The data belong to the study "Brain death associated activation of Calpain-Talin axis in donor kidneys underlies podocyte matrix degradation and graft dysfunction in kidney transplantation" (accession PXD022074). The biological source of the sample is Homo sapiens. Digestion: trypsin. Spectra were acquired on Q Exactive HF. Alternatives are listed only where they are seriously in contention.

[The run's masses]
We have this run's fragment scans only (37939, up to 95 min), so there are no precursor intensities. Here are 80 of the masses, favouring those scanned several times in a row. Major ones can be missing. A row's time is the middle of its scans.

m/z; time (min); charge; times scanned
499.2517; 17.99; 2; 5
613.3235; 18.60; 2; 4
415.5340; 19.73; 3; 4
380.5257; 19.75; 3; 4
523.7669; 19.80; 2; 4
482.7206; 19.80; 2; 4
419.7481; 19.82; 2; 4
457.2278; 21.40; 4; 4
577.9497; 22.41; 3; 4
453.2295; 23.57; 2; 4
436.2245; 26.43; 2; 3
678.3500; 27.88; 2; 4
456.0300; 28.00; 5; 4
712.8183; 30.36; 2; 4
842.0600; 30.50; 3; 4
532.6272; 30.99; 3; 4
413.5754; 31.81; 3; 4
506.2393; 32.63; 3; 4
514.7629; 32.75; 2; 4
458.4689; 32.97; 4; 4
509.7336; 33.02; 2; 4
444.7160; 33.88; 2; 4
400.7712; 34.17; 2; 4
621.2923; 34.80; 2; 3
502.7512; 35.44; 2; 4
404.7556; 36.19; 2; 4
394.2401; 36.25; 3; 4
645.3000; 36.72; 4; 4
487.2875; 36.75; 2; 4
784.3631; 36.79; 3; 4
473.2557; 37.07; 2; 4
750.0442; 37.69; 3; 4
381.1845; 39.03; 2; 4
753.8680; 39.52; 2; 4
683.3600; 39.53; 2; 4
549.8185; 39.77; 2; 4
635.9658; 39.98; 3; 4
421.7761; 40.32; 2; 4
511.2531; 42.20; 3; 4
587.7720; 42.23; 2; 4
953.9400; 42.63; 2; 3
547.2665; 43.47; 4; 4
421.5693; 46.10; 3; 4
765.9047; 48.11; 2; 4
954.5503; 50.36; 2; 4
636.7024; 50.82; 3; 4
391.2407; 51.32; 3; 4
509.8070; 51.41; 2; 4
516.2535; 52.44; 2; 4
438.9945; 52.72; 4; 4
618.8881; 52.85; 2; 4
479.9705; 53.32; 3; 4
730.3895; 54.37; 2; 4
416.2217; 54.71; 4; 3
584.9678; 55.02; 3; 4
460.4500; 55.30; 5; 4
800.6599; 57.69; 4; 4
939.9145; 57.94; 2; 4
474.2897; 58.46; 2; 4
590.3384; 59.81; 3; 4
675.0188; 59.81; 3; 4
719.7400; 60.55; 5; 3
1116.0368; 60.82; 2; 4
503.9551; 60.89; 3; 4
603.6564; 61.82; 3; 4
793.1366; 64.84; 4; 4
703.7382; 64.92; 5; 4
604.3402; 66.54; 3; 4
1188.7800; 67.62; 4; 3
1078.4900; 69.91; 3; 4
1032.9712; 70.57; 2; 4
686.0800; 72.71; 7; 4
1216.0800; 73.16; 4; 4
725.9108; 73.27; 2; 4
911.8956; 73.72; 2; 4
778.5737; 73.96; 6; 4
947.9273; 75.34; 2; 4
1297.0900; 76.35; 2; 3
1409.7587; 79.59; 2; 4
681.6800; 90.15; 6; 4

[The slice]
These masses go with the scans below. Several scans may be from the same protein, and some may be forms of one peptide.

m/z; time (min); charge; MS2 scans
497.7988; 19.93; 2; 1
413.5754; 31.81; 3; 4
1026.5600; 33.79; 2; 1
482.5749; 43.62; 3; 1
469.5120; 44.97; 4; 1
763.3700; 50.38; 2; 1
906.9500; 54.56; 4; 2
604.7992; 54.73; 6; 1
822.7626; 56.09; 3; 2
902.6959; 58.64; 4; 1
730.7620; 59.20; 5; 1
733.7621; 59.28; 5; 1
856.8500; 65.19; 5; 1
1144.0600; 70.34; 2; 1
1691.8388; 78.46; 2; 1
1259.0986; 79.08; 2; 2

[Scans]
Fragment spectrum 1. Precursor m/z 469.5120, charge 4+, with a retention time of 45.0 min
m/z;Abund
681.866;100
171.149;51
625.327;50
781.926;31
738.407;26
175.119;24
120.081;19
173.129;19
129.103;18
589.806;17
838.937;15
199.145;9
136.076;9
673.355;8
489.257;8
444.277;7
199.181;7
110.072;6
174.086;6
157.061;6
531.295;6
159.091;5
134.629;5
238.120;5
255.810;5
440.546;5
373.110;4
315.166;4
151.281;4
Matched peaks: 175.119 (y1 +R), 489.257 (y3 +WQ), 589.806 (y8++), 625.327 (y9++ +A), 681.866 (y10++ +L), 738.407 (y11++ +I), 781.926 (y12++ +S), 838.937 (y13++ +N), 199.145 (b2 +VV), 673.355 (y10-NH3++), 171.149 (a2), 315.166 (int(NSI)), 120.081 (imm(F)), 159.091 (imm(W))
Leading candidate: VVNSILAFREKEWQR - 0.99
Source protein: Aminoacylase-1 (ACY1, Q03154)

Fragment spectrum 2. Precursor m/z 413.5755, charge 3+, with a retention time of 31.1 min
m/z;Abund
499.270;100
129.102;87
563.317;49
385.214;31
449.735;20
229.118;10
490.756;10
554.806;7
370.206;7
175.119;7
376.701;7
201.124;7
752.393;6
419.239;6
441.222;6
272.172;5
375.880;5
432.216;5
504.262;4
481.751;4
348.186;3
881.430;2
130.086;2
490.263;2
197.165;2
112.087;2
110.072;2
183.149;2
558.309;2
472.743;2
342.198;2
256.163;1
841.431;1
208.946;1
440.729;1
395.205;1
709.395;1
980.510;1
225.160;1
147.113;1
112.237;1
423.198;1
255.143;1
Matched peaks: 175.119 (y1 +R), 272.172 (y2 +P), 419.239 (y3 +F), 385.214 (y6++ +GHR), 449.735 (y7++ +E), 499.270 (y8++ +V), 563.317 (y9++ +K), 375.880 (y9+++), 255.143 (y2-NH3), 558.309 (y4-NH3), 348.186 (y5-NH3++), 752.393 (y6-NH3), 376.701 (y6-NH3++), 881.430 (y7-NH3), 440.729 (y7-H2O++), 441.222 (y7-NH3++), 980.510 (y8-NH3), 490.263 (y8-H2O++), 490.756 (y8-NH3++), 554.806 (y9-NH3++), 225.160 (b2-NH3), 201.124 (int(VE-CO)), 229.118 (int(VE)), 423.198 (int(VEGH)), 110.072 (imm(H)), 112.087 (imm(R-NH3))
Leading candidate: LKVEGHRFPR - 0.99
Source protein: Aminoacylase-1 (ACY1, Q03154)

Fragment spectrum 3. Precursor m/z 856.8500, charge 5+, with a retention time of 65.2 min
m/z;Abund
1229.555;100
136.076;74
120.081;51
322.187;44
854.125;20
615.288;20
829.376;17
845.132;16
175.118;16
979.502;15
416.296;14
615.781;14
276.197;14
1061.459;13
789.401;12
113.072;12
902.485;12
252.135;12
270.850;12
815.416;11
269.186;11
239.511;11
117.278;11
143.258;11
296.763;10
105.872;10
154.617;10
Matched peaks: 175.118 (y1 +R), 322.187 (y2 +F), 829.376 (y7), 1061.459 (y9 +TM), 1229.555 (y11 +PA), 615.288 (y11++), 789.401 (b15++), 854.125 (b25+++), 979.502 (b28+++ +YNV), 120.081 (imm(F)), 136.076 (imm(Y))
Leading candidate: LQSNPHLKEGSVTSVNLTKLEGGVAYNVIPATMSASFDFR isolated at M+2 - 0.45 / LQSNPHLKEGSVTSVNLTKLEGGVAYN(deam)VIPATMSASFDFR isolated at M+1 - 0.05 / something unlisted - 0.50
Source protein: Aminoacylase-1 (ACY1, Q03154), if the peptide is right

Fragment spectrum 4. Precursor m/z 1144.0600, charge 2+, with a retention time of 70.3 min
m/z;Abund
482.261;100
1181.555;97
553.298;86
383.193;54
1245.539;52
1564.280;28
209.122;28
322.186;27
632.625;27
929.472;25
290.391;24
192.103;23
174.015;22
Matched peaks: 322.186 (y2 +FR), 383.193 (b4), 482.261 (b5 +V), 553.298 (b6 +A), 929.472 (b9 +YNV), 1181.555 (y11-CH4SO)
Leading candidate: (+26)-LEGGVAYNVIPATM(ox)SASFDFR - 0.40 / something unlisted - 0.60
Source protein: Aminoacylase-1 (ACY1, Q03154), if the peptide is right

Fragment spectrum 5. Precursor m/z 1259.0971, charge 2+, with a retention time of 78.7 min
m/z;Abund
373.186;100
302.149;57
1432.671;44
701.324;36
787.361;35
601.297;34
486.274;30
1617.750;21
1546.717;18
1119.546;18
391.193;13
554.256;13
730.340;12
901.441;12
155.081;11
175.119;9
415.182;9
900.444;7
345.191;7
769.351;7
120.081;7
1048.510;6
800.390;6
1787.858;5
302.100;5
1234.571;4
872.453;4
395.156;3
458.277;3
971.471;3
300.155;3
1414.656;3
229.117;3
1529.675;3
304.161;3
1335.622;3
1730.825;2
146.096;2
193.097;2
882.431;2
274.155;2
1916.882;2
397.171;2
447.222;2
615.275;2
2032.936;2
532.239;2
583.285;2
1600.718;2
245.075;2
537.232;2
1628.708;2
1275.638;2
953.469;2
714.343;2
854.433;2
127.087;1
Matched peaks: 175.119 (y1 +R), 304.161 (y2 +E), 391.193 (y3 +S), 554.256 (y4 +Y), 701.324 (y5 +F), 800.390 (y6 +V), 901.441 (y7 +T), 1048.510 (y8 +F), 1119.546 (y9 +A), 1234.571 (y10 +D), 1335.622 (y11 +T), 1432.671 (y12 +P), 1546.717 (y13 +N), 1617.750 (y14 +A), 1730.825 (y15 +I), 1787.858 (y16 +G), 1916.882 (y17 +E), 155.081 (b2 +(+26)-AG), 302.149 (b3 +F), 373.186 (b4 +A), 486.274 (b5 +L), 601.297 (b6 +D), 730.340 (b7 +E), 787.361 (b8 +G), 900.444 (b9 +I), 537.232 (y4-NH3), 1414.656 (y12-H2O), 1529.675 (y13-NH3), 1600.718 (y14-NH3), 583.285 (b6-H2O), 769.351 (b8-H2O), 882.431 (b9-H2O), 953.469 (b10-H2O), 127.087 (a2), 274.155 (a3), 345.191 (a4), 458.277 (a5), 872.453 (a9), 229.117 (int(LD)), 245.075 (int(DE)), 300.155 (int(ALD)), 302.100 (int(DEG)), 415.182 (int(LDEG)), 447.222 (int(FALD)), 532.239 (int(PTDAF)), 120.081 (imm(F))
Leading candidate: (+26)-AGFALDEGIANPTDAFTVFYSER - 0.90
Source protein: Aminoacylase-1 (ACY1, Q03154)

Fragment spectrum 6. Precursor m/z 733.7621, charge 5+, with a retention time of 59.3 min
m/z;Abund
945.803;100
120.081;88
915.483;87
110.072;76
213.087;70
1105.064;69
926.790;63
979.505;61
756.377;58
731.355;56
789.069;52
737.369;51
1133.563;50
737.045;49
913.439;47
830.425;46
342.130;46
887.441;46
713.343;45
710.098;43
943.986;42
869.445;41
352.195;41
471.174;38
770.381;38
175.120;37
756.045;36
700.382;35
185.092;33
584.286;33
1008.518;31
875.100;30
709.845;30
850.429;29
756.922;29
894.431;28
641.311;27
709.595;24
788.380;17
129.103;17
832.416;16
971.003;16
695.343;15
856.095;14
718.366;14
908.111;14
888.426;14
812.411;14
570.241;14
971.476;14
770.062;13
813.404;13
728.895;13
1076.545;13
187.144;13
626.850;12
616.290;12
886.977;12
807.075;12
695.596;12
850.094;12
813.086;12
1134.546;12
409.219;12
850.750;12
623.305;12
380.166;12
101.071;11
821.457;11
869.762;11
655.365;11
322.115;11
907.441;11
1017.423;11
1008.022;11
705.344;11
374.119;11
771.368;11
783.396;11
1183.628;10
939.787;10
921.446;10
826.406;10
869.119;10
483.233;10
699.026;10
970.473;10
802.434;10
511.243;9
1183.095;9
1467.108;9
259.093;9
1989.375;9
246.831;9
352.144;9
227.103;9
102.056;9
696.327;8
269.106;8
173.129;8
Matched peaks: 175.120 (y1 +R), 626.850 (y10++), 700.382 (y11++ +F), 756.922 (y12++ +L), 821.457 (y13++ +E), 886.977 (y14++ +M), 915.483 (y15++ +G), 979.505 (y16++ +Q), 1076.545 (y17++ +H(cam)), 1105.064 (y18++ +G), 737.045 (y18+++), 1133.563 (y19++ +G), 756.045 (y19+++), 1183.095 (y20++ +V), 789.069 (y20+++), 875.100 (y22+++ +EE), 913.439 (y23+++ +D), 945.803 (y24+++ +P), 352.195 (b3 +TIH), 483.233 (b4 +M), 584.286 (b5 +T), 731.355 (b6 +F), 830.425 (b7 +V), 1008.518 (y8-NH3), 971.003 (y16-NH3++), 713.343 (b6-H2O), 812.411 (b7-H2O), 187.144 (a2), 802.434 (a7), 185.092 (int(PD-CO)), 213.087 (int(PD)), 227.103 (int(PE)), 259.093 (int(EE)), 269.106 (int(HM)), 342.130 (int(PDE)), 374.119 (int(DEE)), 380.166 (int(MTF)), 471.174 (int(PDEE)), 570.241 (int(PDEEV)), 101.071 (imm(Q)), 102.056 (imm(E)), 110.072 (imm(H)), 120.081 (imm(F)), 756.377 (y19+++ isotope)
Leading candidate: TIHMTFVPDEEVGGH(cam)QGMELFVQRPEFHALR - 0.45 / TIHMTFVPDEEVGGHQGM(cam)ELFVQRPEFHALR - 0.05 / TIHMTFVPD(cam)EEVGGHQGMELFVQRPEFHALR - 0.05 / something unlisted - 0.45
Source protein: Aminoacylase-1 (ACY1, Q03154), if the peptide is right

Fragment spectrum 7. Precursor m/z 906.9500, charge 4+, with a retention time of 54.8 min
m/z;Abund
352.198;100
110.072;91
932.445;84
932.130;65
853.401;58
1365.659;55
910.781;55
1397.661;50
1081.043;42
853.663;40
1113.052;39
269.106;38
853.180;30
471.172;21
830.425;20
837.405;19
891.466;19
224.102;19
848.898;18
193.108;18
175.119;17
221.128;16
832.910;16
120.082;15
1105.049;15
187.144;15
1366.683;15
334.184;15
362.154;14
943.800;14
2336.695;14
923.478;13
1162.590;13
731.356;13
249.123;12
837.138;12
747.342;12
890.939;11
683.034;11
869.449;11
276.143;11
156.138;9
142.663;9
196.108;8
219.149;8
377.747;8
Matched peaks: 175.119 (y1 +R), 923.478 (y15++), 1113.052 (y19++), 1162.590 (y20++ +V), 1397.661 (y24++), 932.130 (y24+++), 352.198 (b3 +TIH), 731.356 (b6 +MTF), 830.425 (b7 +V), 334.184 (b3-H2O), 187.144 (a2), 471.172 (int(PDEE)), 110.072 (imm(H)), 120.082 (imm(F))
Leading candidate: TIHMTFVPDEEVGGHQGM(ox)ELFVQRPEFHALR isolated at M+1 - 0.90
Source protein: Aminoacylase-1 (ACY1, Q03154)

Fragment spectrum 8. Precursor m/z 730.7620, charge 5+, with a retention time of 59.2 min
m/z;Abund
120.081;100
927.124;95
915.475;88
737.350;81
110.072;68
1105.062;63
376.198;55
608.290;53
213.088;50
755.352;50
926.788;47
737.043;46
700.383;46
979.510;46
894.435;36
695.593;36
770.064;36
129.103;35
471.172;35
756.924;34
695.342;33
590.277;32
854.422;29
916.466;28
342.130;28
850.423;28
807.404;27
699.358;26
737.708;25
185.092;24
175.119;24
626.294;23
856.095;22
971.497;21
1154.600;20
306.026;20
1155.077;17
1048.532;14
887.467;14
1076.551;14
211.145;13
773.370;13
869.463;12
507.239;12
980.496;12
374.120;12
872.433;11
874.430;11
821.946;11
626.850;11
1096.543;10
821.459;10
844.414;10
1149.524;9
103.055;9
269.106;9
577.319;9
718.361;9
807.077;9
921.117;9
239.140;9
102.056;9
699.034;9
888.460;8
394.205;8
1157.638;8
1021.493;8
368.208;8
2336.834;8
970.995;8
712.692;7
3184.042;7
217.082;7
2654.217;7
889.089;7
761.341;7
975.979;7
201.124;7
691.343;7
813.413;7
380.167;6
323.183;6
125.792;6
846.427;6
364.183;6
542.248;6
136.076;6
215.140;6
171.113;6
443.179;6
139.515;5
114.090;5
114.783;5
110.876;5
Matched peaks: 175.119 (y1 +R), 869.463 (y7), 577.319 (y9++ +QR), 626.850 (y10++ +V), 700.383 (y11++ +F), 756.924 (y12++ +L), 821.459 (y13++ +E), 915.475 (y15++ +GM), 979.510 (y16++ +Q), 699.034 (y17+++ +H), 1076.551 (y18++ +G), 1105.062 (y19++ +G), 737.043 (y19+++), 1154.600 (y20++ +V), 770.064 (y20+++), 856.095 (y22+++ +EE), 894.435 (y23+++ +D), 926.788 (y24+++ +P), 394.205 (b3 +(ac)-TIH), 626.294 (b5 +MT), 773.370 (b6 +F), 872.433 (b7 +V), 970.995 (y16-NH3++), 1096.543 (y19-NH3++), 239.140 (b2-H2O), 376.198 (b3-H2O), 507.239 (b4-H2O), 608.290 (b5-H2O), 755.352 (b6-H2O), 854.422 (b7-H2O), 185.092 (int(PD-CO)), 213.088 (int(PD)), 269.106 (int(HM)), 342.130 (int(PDE)), 374.120 (int(DEE)), 380.167 (int(MTF)), 471.172 (int(PDEE)), 102.056 (imm(E)), 110.072 (imm(H)), 120.081 (imm(F)), 927.124 (y24+++ isotope)
Leading candidate: (ac)-TIHMTFVPDEEVGGHQGMELFVQRPEFHALR - 0.85 / something unlisted - 0.15
Source protein: Aminoacylase-1 (ACY1, Q03154)

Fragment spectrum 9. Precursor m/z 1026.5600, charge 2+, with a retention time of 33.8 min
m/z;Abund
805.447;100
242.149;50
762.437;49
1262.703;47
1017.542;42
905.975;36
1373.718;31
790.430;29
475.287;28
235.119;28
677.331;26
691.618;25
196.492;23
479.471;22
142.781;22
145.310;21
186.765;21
Matched peaks: 475.287 (y4), 762.437 (y7 +TSV), 1262.703 (y12), 805.447 (y15++ +PHL), 905.975 (y17++ +SN), 242.149 (b2 +LQ), 677.331 (b6), 790.430 (b7 +L), 1373.718 (b13-H2O), 1017.542 (precursor-H2O++), 235.119 (int(PH))
Leading candidate: LQSNPHLKEGSVTSVNLTK - 0.90
Source protein: Aminoacylase-1 (ACY1, Q03154)

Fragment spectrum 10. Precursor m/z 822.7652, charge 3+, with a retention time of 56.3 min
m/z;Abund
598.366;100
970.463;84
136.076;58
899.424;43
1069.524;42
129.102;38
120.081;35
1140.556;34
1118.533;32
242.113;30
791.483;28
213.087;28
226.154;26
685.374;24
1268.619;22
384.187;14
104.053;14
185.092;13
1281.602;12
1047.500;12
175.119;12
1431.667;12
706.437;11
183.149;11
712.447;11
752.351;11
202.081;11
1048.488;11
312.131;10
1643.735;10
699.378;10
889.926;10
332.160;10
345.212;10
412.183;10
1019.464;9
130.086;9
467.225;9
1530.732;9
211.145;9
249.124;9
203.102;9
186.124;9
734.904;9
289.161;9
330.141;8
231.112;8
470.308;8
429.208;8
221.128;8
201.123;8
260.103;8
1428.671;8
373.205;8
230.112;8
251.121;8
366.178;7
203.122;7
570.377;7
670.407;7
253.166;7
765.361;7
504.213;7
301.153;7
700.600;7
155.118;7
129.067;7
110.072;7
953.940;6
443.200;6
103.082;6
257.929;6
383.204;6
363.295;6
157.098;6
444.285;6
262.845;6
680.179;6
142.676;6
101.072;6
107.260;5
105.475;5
Matched peaks: 175.119 (y1 +R), 752.351 (y6), 899.424 (y7 +F), 970.463 (y8 +A), 1069.524 (y9 +V), 1140.556 (y10 +A), 1268.619 (y12 +GA), 1431.667 (y13 +Y), 186.124 (b3++ +IRT), 470.308 (b4 +V), 598.366 (b5 +Q), 699.378 (b13++), 230.112 (y4-NH3++), 765.361 (y14-NH3++), 253.166 (b2-NH3), 129.067 (int(GA)), 185.092 (int(PD-CO)), 201.123 (int(TV)), 213.087 (int(PD)), 226.154 (int(PK)), 366.178 (int(AFF)), 101.072 (imm(Q)), 120.081 (imm(F)), 136.076 (imm(Y))
Leading candidate: IRTVQPKPDYGAAVAFFEETAR - 0.99
Source protein: Aminoacylase-1 (ACY1, Q03154)

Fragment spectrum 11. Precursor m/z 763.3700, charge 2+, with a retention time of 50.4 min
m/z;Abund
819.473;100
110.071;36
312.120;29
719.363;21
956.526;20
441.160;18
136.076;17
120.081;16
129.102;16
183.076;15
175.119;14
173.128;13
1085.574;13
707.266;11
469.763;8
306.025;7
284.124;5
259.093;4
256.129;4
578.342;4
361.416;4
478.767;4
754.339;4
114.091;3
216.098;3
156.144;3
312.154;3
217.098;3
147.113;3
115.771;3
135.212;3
Matched peaks: 175.119 (y1 +R), 819.473 (y7), 956.526 (y8 +H), 478.767 (y8++), 1085.574 (y9 +E), 183.076 (b2 +(fo)-GP), 312.120 (b3 +E), 441.160 (b4 +E), 707.266 (b6 +EH), 469.763 (y8-H2O++), 284.124 (a3), 259.093 (int(EE)), 110.071 (imm(H)), 120.081 (imm(F))
Leading candidate: (fo)-GPEEEHPSVTLFR - 0.85 / something unlisted - 0.15
Source protein: Aminoacylase-1 (ACY1, Q03154)

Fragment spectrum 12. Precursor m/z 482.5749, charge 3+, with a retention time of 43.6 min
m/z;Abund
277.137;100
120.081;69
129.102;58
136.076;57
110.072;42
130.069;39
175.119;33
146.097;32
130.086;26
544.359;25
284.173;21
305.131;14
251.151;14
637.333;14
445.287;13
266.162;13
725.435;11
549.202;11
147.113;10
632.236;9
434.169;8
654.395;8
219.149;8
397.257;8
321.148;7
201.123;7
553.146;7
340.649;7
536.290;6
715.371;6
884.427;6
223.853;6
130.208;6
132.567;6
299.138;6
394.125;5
Matched peaks: 147.113 (y1 +K), 284.173 (y2 +H), 397.257 (y3 +L), 654.395 (y5 +EK), 725.435 (y6 +A), 305.131 (b2 +(+26)-FM), 434.169 (b3 +E), 549.202 (b4 +D), 129.102 (y1-H2O), 130.086 (y1-NH3), 266.162 (y2-H2O), 632.236 (b5-H2O), 146.097 (a1), 277.137 (a2), 251.151 (int(LH)), 110.072 (imm(H)), 120.081 (imm(F))
Leading candidate: (+26)-FMEDTAAEKLHK - 0.85 / something unlisted - 0.15
Source protein: Aminoacylase-1 (ACY1, Q03154)

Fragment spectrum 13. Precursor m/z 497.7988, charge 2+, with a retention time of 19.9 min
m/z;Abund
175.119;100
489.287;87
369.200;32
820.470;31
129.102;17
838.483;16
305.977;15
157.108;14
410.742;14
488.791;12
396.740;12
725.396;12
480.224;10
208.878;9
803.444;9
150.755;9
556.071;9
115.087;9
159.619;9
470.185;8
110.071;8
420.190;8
Matched peaks: 175.119 (y1 +R), 369.200 (y3 +GH), 725.396 (y6 +KVE), 838.483 (y7 +L), 820.470 (b7), 410.742 (b7++), 157.108 (y1-H2O), 480.224 (y4-H2O), 803.444 (b7-NH3), 488.791 (precursor-H2O++), 489.287 (precursor-NH3++), 110.071 (imm(H))
Leading candidate: RLKVEGHR - 0.98
Source protein: Aminoacylase-1 (ACY1, Q03154)

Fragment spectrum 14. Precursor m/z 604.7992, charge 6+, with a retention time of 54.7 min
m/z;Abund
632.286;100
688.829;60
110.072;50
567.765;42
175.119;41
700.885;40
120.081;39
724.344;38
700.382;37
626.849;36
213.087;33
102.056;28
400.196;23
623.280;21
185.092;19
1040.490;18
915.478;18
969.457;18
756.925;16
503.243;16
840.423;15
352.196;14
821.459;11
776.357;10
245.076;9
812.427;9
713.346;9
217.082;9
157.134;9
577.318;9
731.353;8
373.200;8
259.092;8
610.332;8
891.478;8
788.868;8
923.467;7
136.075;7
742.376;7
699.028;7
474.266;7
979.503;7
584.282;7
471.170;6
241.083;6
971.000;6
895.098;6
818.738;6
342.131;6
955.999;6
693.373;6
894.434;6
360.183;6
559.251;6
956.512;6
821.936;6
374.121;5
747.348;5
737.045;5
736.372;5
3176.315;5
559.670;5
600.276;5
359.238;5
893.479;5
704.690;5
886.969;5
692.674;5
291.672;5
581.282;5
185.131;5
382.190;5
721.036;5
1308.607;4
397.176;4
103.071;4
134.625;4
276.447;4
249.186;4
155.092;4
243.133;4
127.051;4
Compared with scan 8, the neutral mass is about 26.02 Da lighter. Shared peaks include that scan's y11++, y12++, y13++, y15++, y16++, y17+++, y19+++ and y23+++. Shifted by that mass: that scan's b5 to 600.276, b6 to 747.348.
Matched peaks: 175.119 (y1 +R), 359.238 (y3 +AL), 577.318 (y9++), 626.849 (y10++ +V), 700.382 (y11++ +F), 756.925 (y12++ +L), 821.459 (y13++ +E), 886.969 (y14++ +M), 915.478 (y15++ +G), 979.503 (y16++ +Q), 699.028 (y17+++ +H), 737.045 (y19+++ +GG), 894.434 (y23+++), 352.196 (b3 +TIH), 600.276 (b5 +M(ox)T), 747.348 (b6 +F), 971.000 (y16-NH3++), 1040.490 (b9-H2O), 342.131 (int(PDE)), 374.121 (int(DEE)), 471.170 (int(PDEE)), 102.056 (imm(E)), 110.072 (imm(H)), 120.081 (imm(F)), 700.885 (y11++ isotope)
Leading candidate: TIHM(ox)TFVPDEEVGGHQGMELFVQRPEFHALR - 0.95
Source protein: Aminoacylase-1 (ACY1, Q03154)

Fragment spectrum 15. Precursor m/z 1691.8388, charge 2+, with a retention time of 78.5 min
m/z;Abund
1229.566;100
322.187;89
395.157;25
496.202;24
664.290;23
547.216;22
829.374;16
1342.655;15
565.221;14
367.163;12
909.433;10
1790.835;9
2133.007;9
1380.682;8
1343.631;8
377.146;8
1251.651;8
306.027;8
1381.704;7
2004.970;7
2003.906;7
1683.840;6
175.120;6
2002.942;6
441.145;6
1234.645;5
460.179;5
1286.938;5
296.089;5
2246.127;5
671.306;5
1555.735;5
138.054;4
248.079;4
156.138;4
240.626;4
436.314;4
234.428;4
Matched peaks: 175.120 (y1 +R), 322.187 (y2 +F), 671.306 (y5 +SFD), 829.374 (y7 +SA), 1229.566 (y11), 1342.655 (y12 +I), 1555.735 (y14 +NV), 2002.942 (y19), 296.089 (b3 +E(na)GS), 395.157 (b4 +V), 496.202 (b5 +T), 909.433 (b9), 1251.651 (b12 +TKL), 1380.682 (b13 +E), 377.146 (b4-H2O), 565.221 (b6-H2O), 664.290 (b7-H2O), 1234.645 (b12-NH3)
Leading candidate: EGSVTSVNLTKLEGGVAYNVIPATMSASFDFR with a sodium ion in place of a proton (+21.982 Da) (unlocalised) - 0.40 / something unlisted - 0.60
Source protein: Aminoacylase-1 (ACY1, Q03154), if the peptide is right

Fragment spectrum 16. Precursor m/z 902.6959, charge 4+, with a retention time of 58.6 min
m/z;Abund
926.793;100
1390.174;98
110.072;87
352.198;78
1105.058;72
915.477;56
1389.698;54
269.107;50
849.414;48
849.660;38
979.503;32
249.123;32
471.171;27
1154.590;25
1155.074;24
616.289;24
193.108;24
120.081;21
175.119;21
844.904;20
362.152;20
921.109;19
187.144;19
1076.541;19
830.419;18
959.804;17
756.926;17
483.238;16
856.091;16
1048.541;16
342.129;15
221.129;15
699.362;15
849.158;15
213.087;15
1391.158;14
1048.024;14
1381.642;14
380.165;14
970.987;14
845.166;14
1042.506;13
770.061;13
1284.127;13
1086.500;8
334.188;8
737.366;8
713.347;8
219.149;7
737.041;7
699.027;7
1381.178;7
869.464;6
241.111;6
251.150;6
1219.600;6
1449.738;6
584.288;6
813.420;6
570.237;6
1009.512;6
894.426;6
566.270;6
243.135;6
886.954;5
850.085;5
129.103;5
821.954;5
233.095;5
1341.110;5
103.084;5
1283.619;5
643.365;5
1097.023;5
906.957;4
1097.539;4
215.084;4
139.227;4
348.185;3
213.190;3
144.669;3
Compared with scan 14, this peptide measures about 16.00 Da lighter. Shared peaks include scan 14's y1, y12++, y14++, y15++, y16++, y17+++, y19+++ and y23+++. Moved by the same mass: that scan's b5 to 584.288.
Matched peaks: 175.119 (y1 +R), 643.365 (y5), 869.464 (y7 +PE), 756.926 (y12++), 886.954 (y14++ +ME), 915.477 (y15++ +G), 979.503 (y16++ +Q), 1048.024 (y17++ +H), 699.027 (y17+++), 1076.541 (y18++ +G), 1105.058 (y19++ +G), 737.041 (y19+++), 1154.590 (y20++ +V), 770.061 (y20+++), 1283.619 (y22++ +EE), 856.091 (y22+++), 894.426 (y23+++ +D), 926.793 (y24+++ +P), 959.804 (y25+++ +V), 849.158 (y29++++), 352.198 (b3 +TIH), 483.238 (b4 +M), 584.288 (b5 +T), 830.419 (b7 +FV), 1042.506 (b9 +PD), 906.957 (y15-NH3++), 970.987 (y16-NH3++), 1381.178 (y24-NH3++), 334.188 (b3-H2O), 566.270 (b5-H2O), 713.347 (b6-H2O), 1381.642 (b12-H2O), 187.144 (a2), 213.087 (int(PD)), 215.084 (int(MT-H2O)), 221.129 (int(TF-CO)), 233.095 (int(MT)), 241.111 (int(HM-CO)), 243.135 (int(EL)), 249.123 (int(TF)), 251.150 (int(IH)), 269.107 (int(HM)), 342.129 (int(PDE)), 362.152 (int(MTF-H2O)), 380.165 (int(MTF)), 471.171 (int(PDEE)), 570.237 (int(PDEEV)), 110.072 (imm(H)), 120.081 (imm(F)), 699.362 (y17+++ isotope), 849.414 (y29++++ isotope), 849.660 (y29++++ 2nd isotope), 1284.127 (y22++ isotope)
Leading candidate: TIHMTFVPDEEVGGHQGMELFVQRPEFHALR - 0.99
Source protein: Aminoacylase-1 (ACY1, Q03154)

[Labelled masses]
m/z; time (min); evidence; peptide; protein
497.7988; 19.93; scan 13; RLKVEGHR; ACY1
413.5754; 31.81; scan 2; LKVEGHRFPR; ACY1
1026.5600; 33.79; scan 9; LQSNPHLKEGSVTSVNLTK; ACY1
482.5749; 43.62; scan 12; (+26)-FMEDTAAEKLHK; ACY1
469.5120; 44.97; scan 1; VVNSILAFREKEWQR; ACY1
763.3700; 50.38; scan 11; (fo)-GPEEEHPSVTLFR; ACY1
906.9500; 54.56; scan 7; TIHMTFVPDEEVGGHQGM(ox)ELFVQRPEFHALR isolated at M+1; ACY1
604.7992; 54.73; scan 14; TIHM(ox)TFVPDEEVGGHQGMELFVQRPEFHALR; ACY1
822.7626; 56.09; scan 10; IRTVQPKPDYGAAVAFFEETAR; ACY1
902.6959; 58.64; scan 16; TIHMTFVPDEEVGGHQGMELFVQRPEFHALR; ACY1
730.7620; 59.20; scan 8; (ac)-TIHMTFVPDEEVGGHQGMELFVQRPEFHALR; ACY1
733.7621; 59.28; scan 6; TIHMTFVPDEEVGGH(cam)QGMELFVQRPEFHALR (only a guess); ACY1, if the peptide is right
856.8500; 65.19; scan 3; LQSNPHLKEGSVTSVNLTKLEGGVAYNVIPATMSASFDFR isolated at M+2 (only a guess); ACY1, if the peptide is right
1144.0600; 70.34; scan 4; (+26)-LEGGVAYNVIPATM(ox)SASFDFR (only a guess); ACY1, if the peptide is right
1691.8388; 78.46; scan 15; EGSVTSVNLTKLEGGVAYNVIPATMSASFDFR plus a sodium ion in place of a proton (+21.982 Da), site not determined (only a guess); ACY1, if the peptide is right
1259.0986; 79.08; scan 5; (+26)-AGFALDEGIANPTDAFTVFYSER; ACY1

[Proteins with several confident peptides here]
- Scans 1, 2, 5, 7, 8, 9, 10, 11, 12, 13, 14 and 16: 9 peptides of Aminoacylase-1 (ACY1, Q03154). These scans cover residues 5-17, 22-43, 127-191 and 210-255 of its 408 residues. Scans 3, 4, 6 and 15 may belong here too.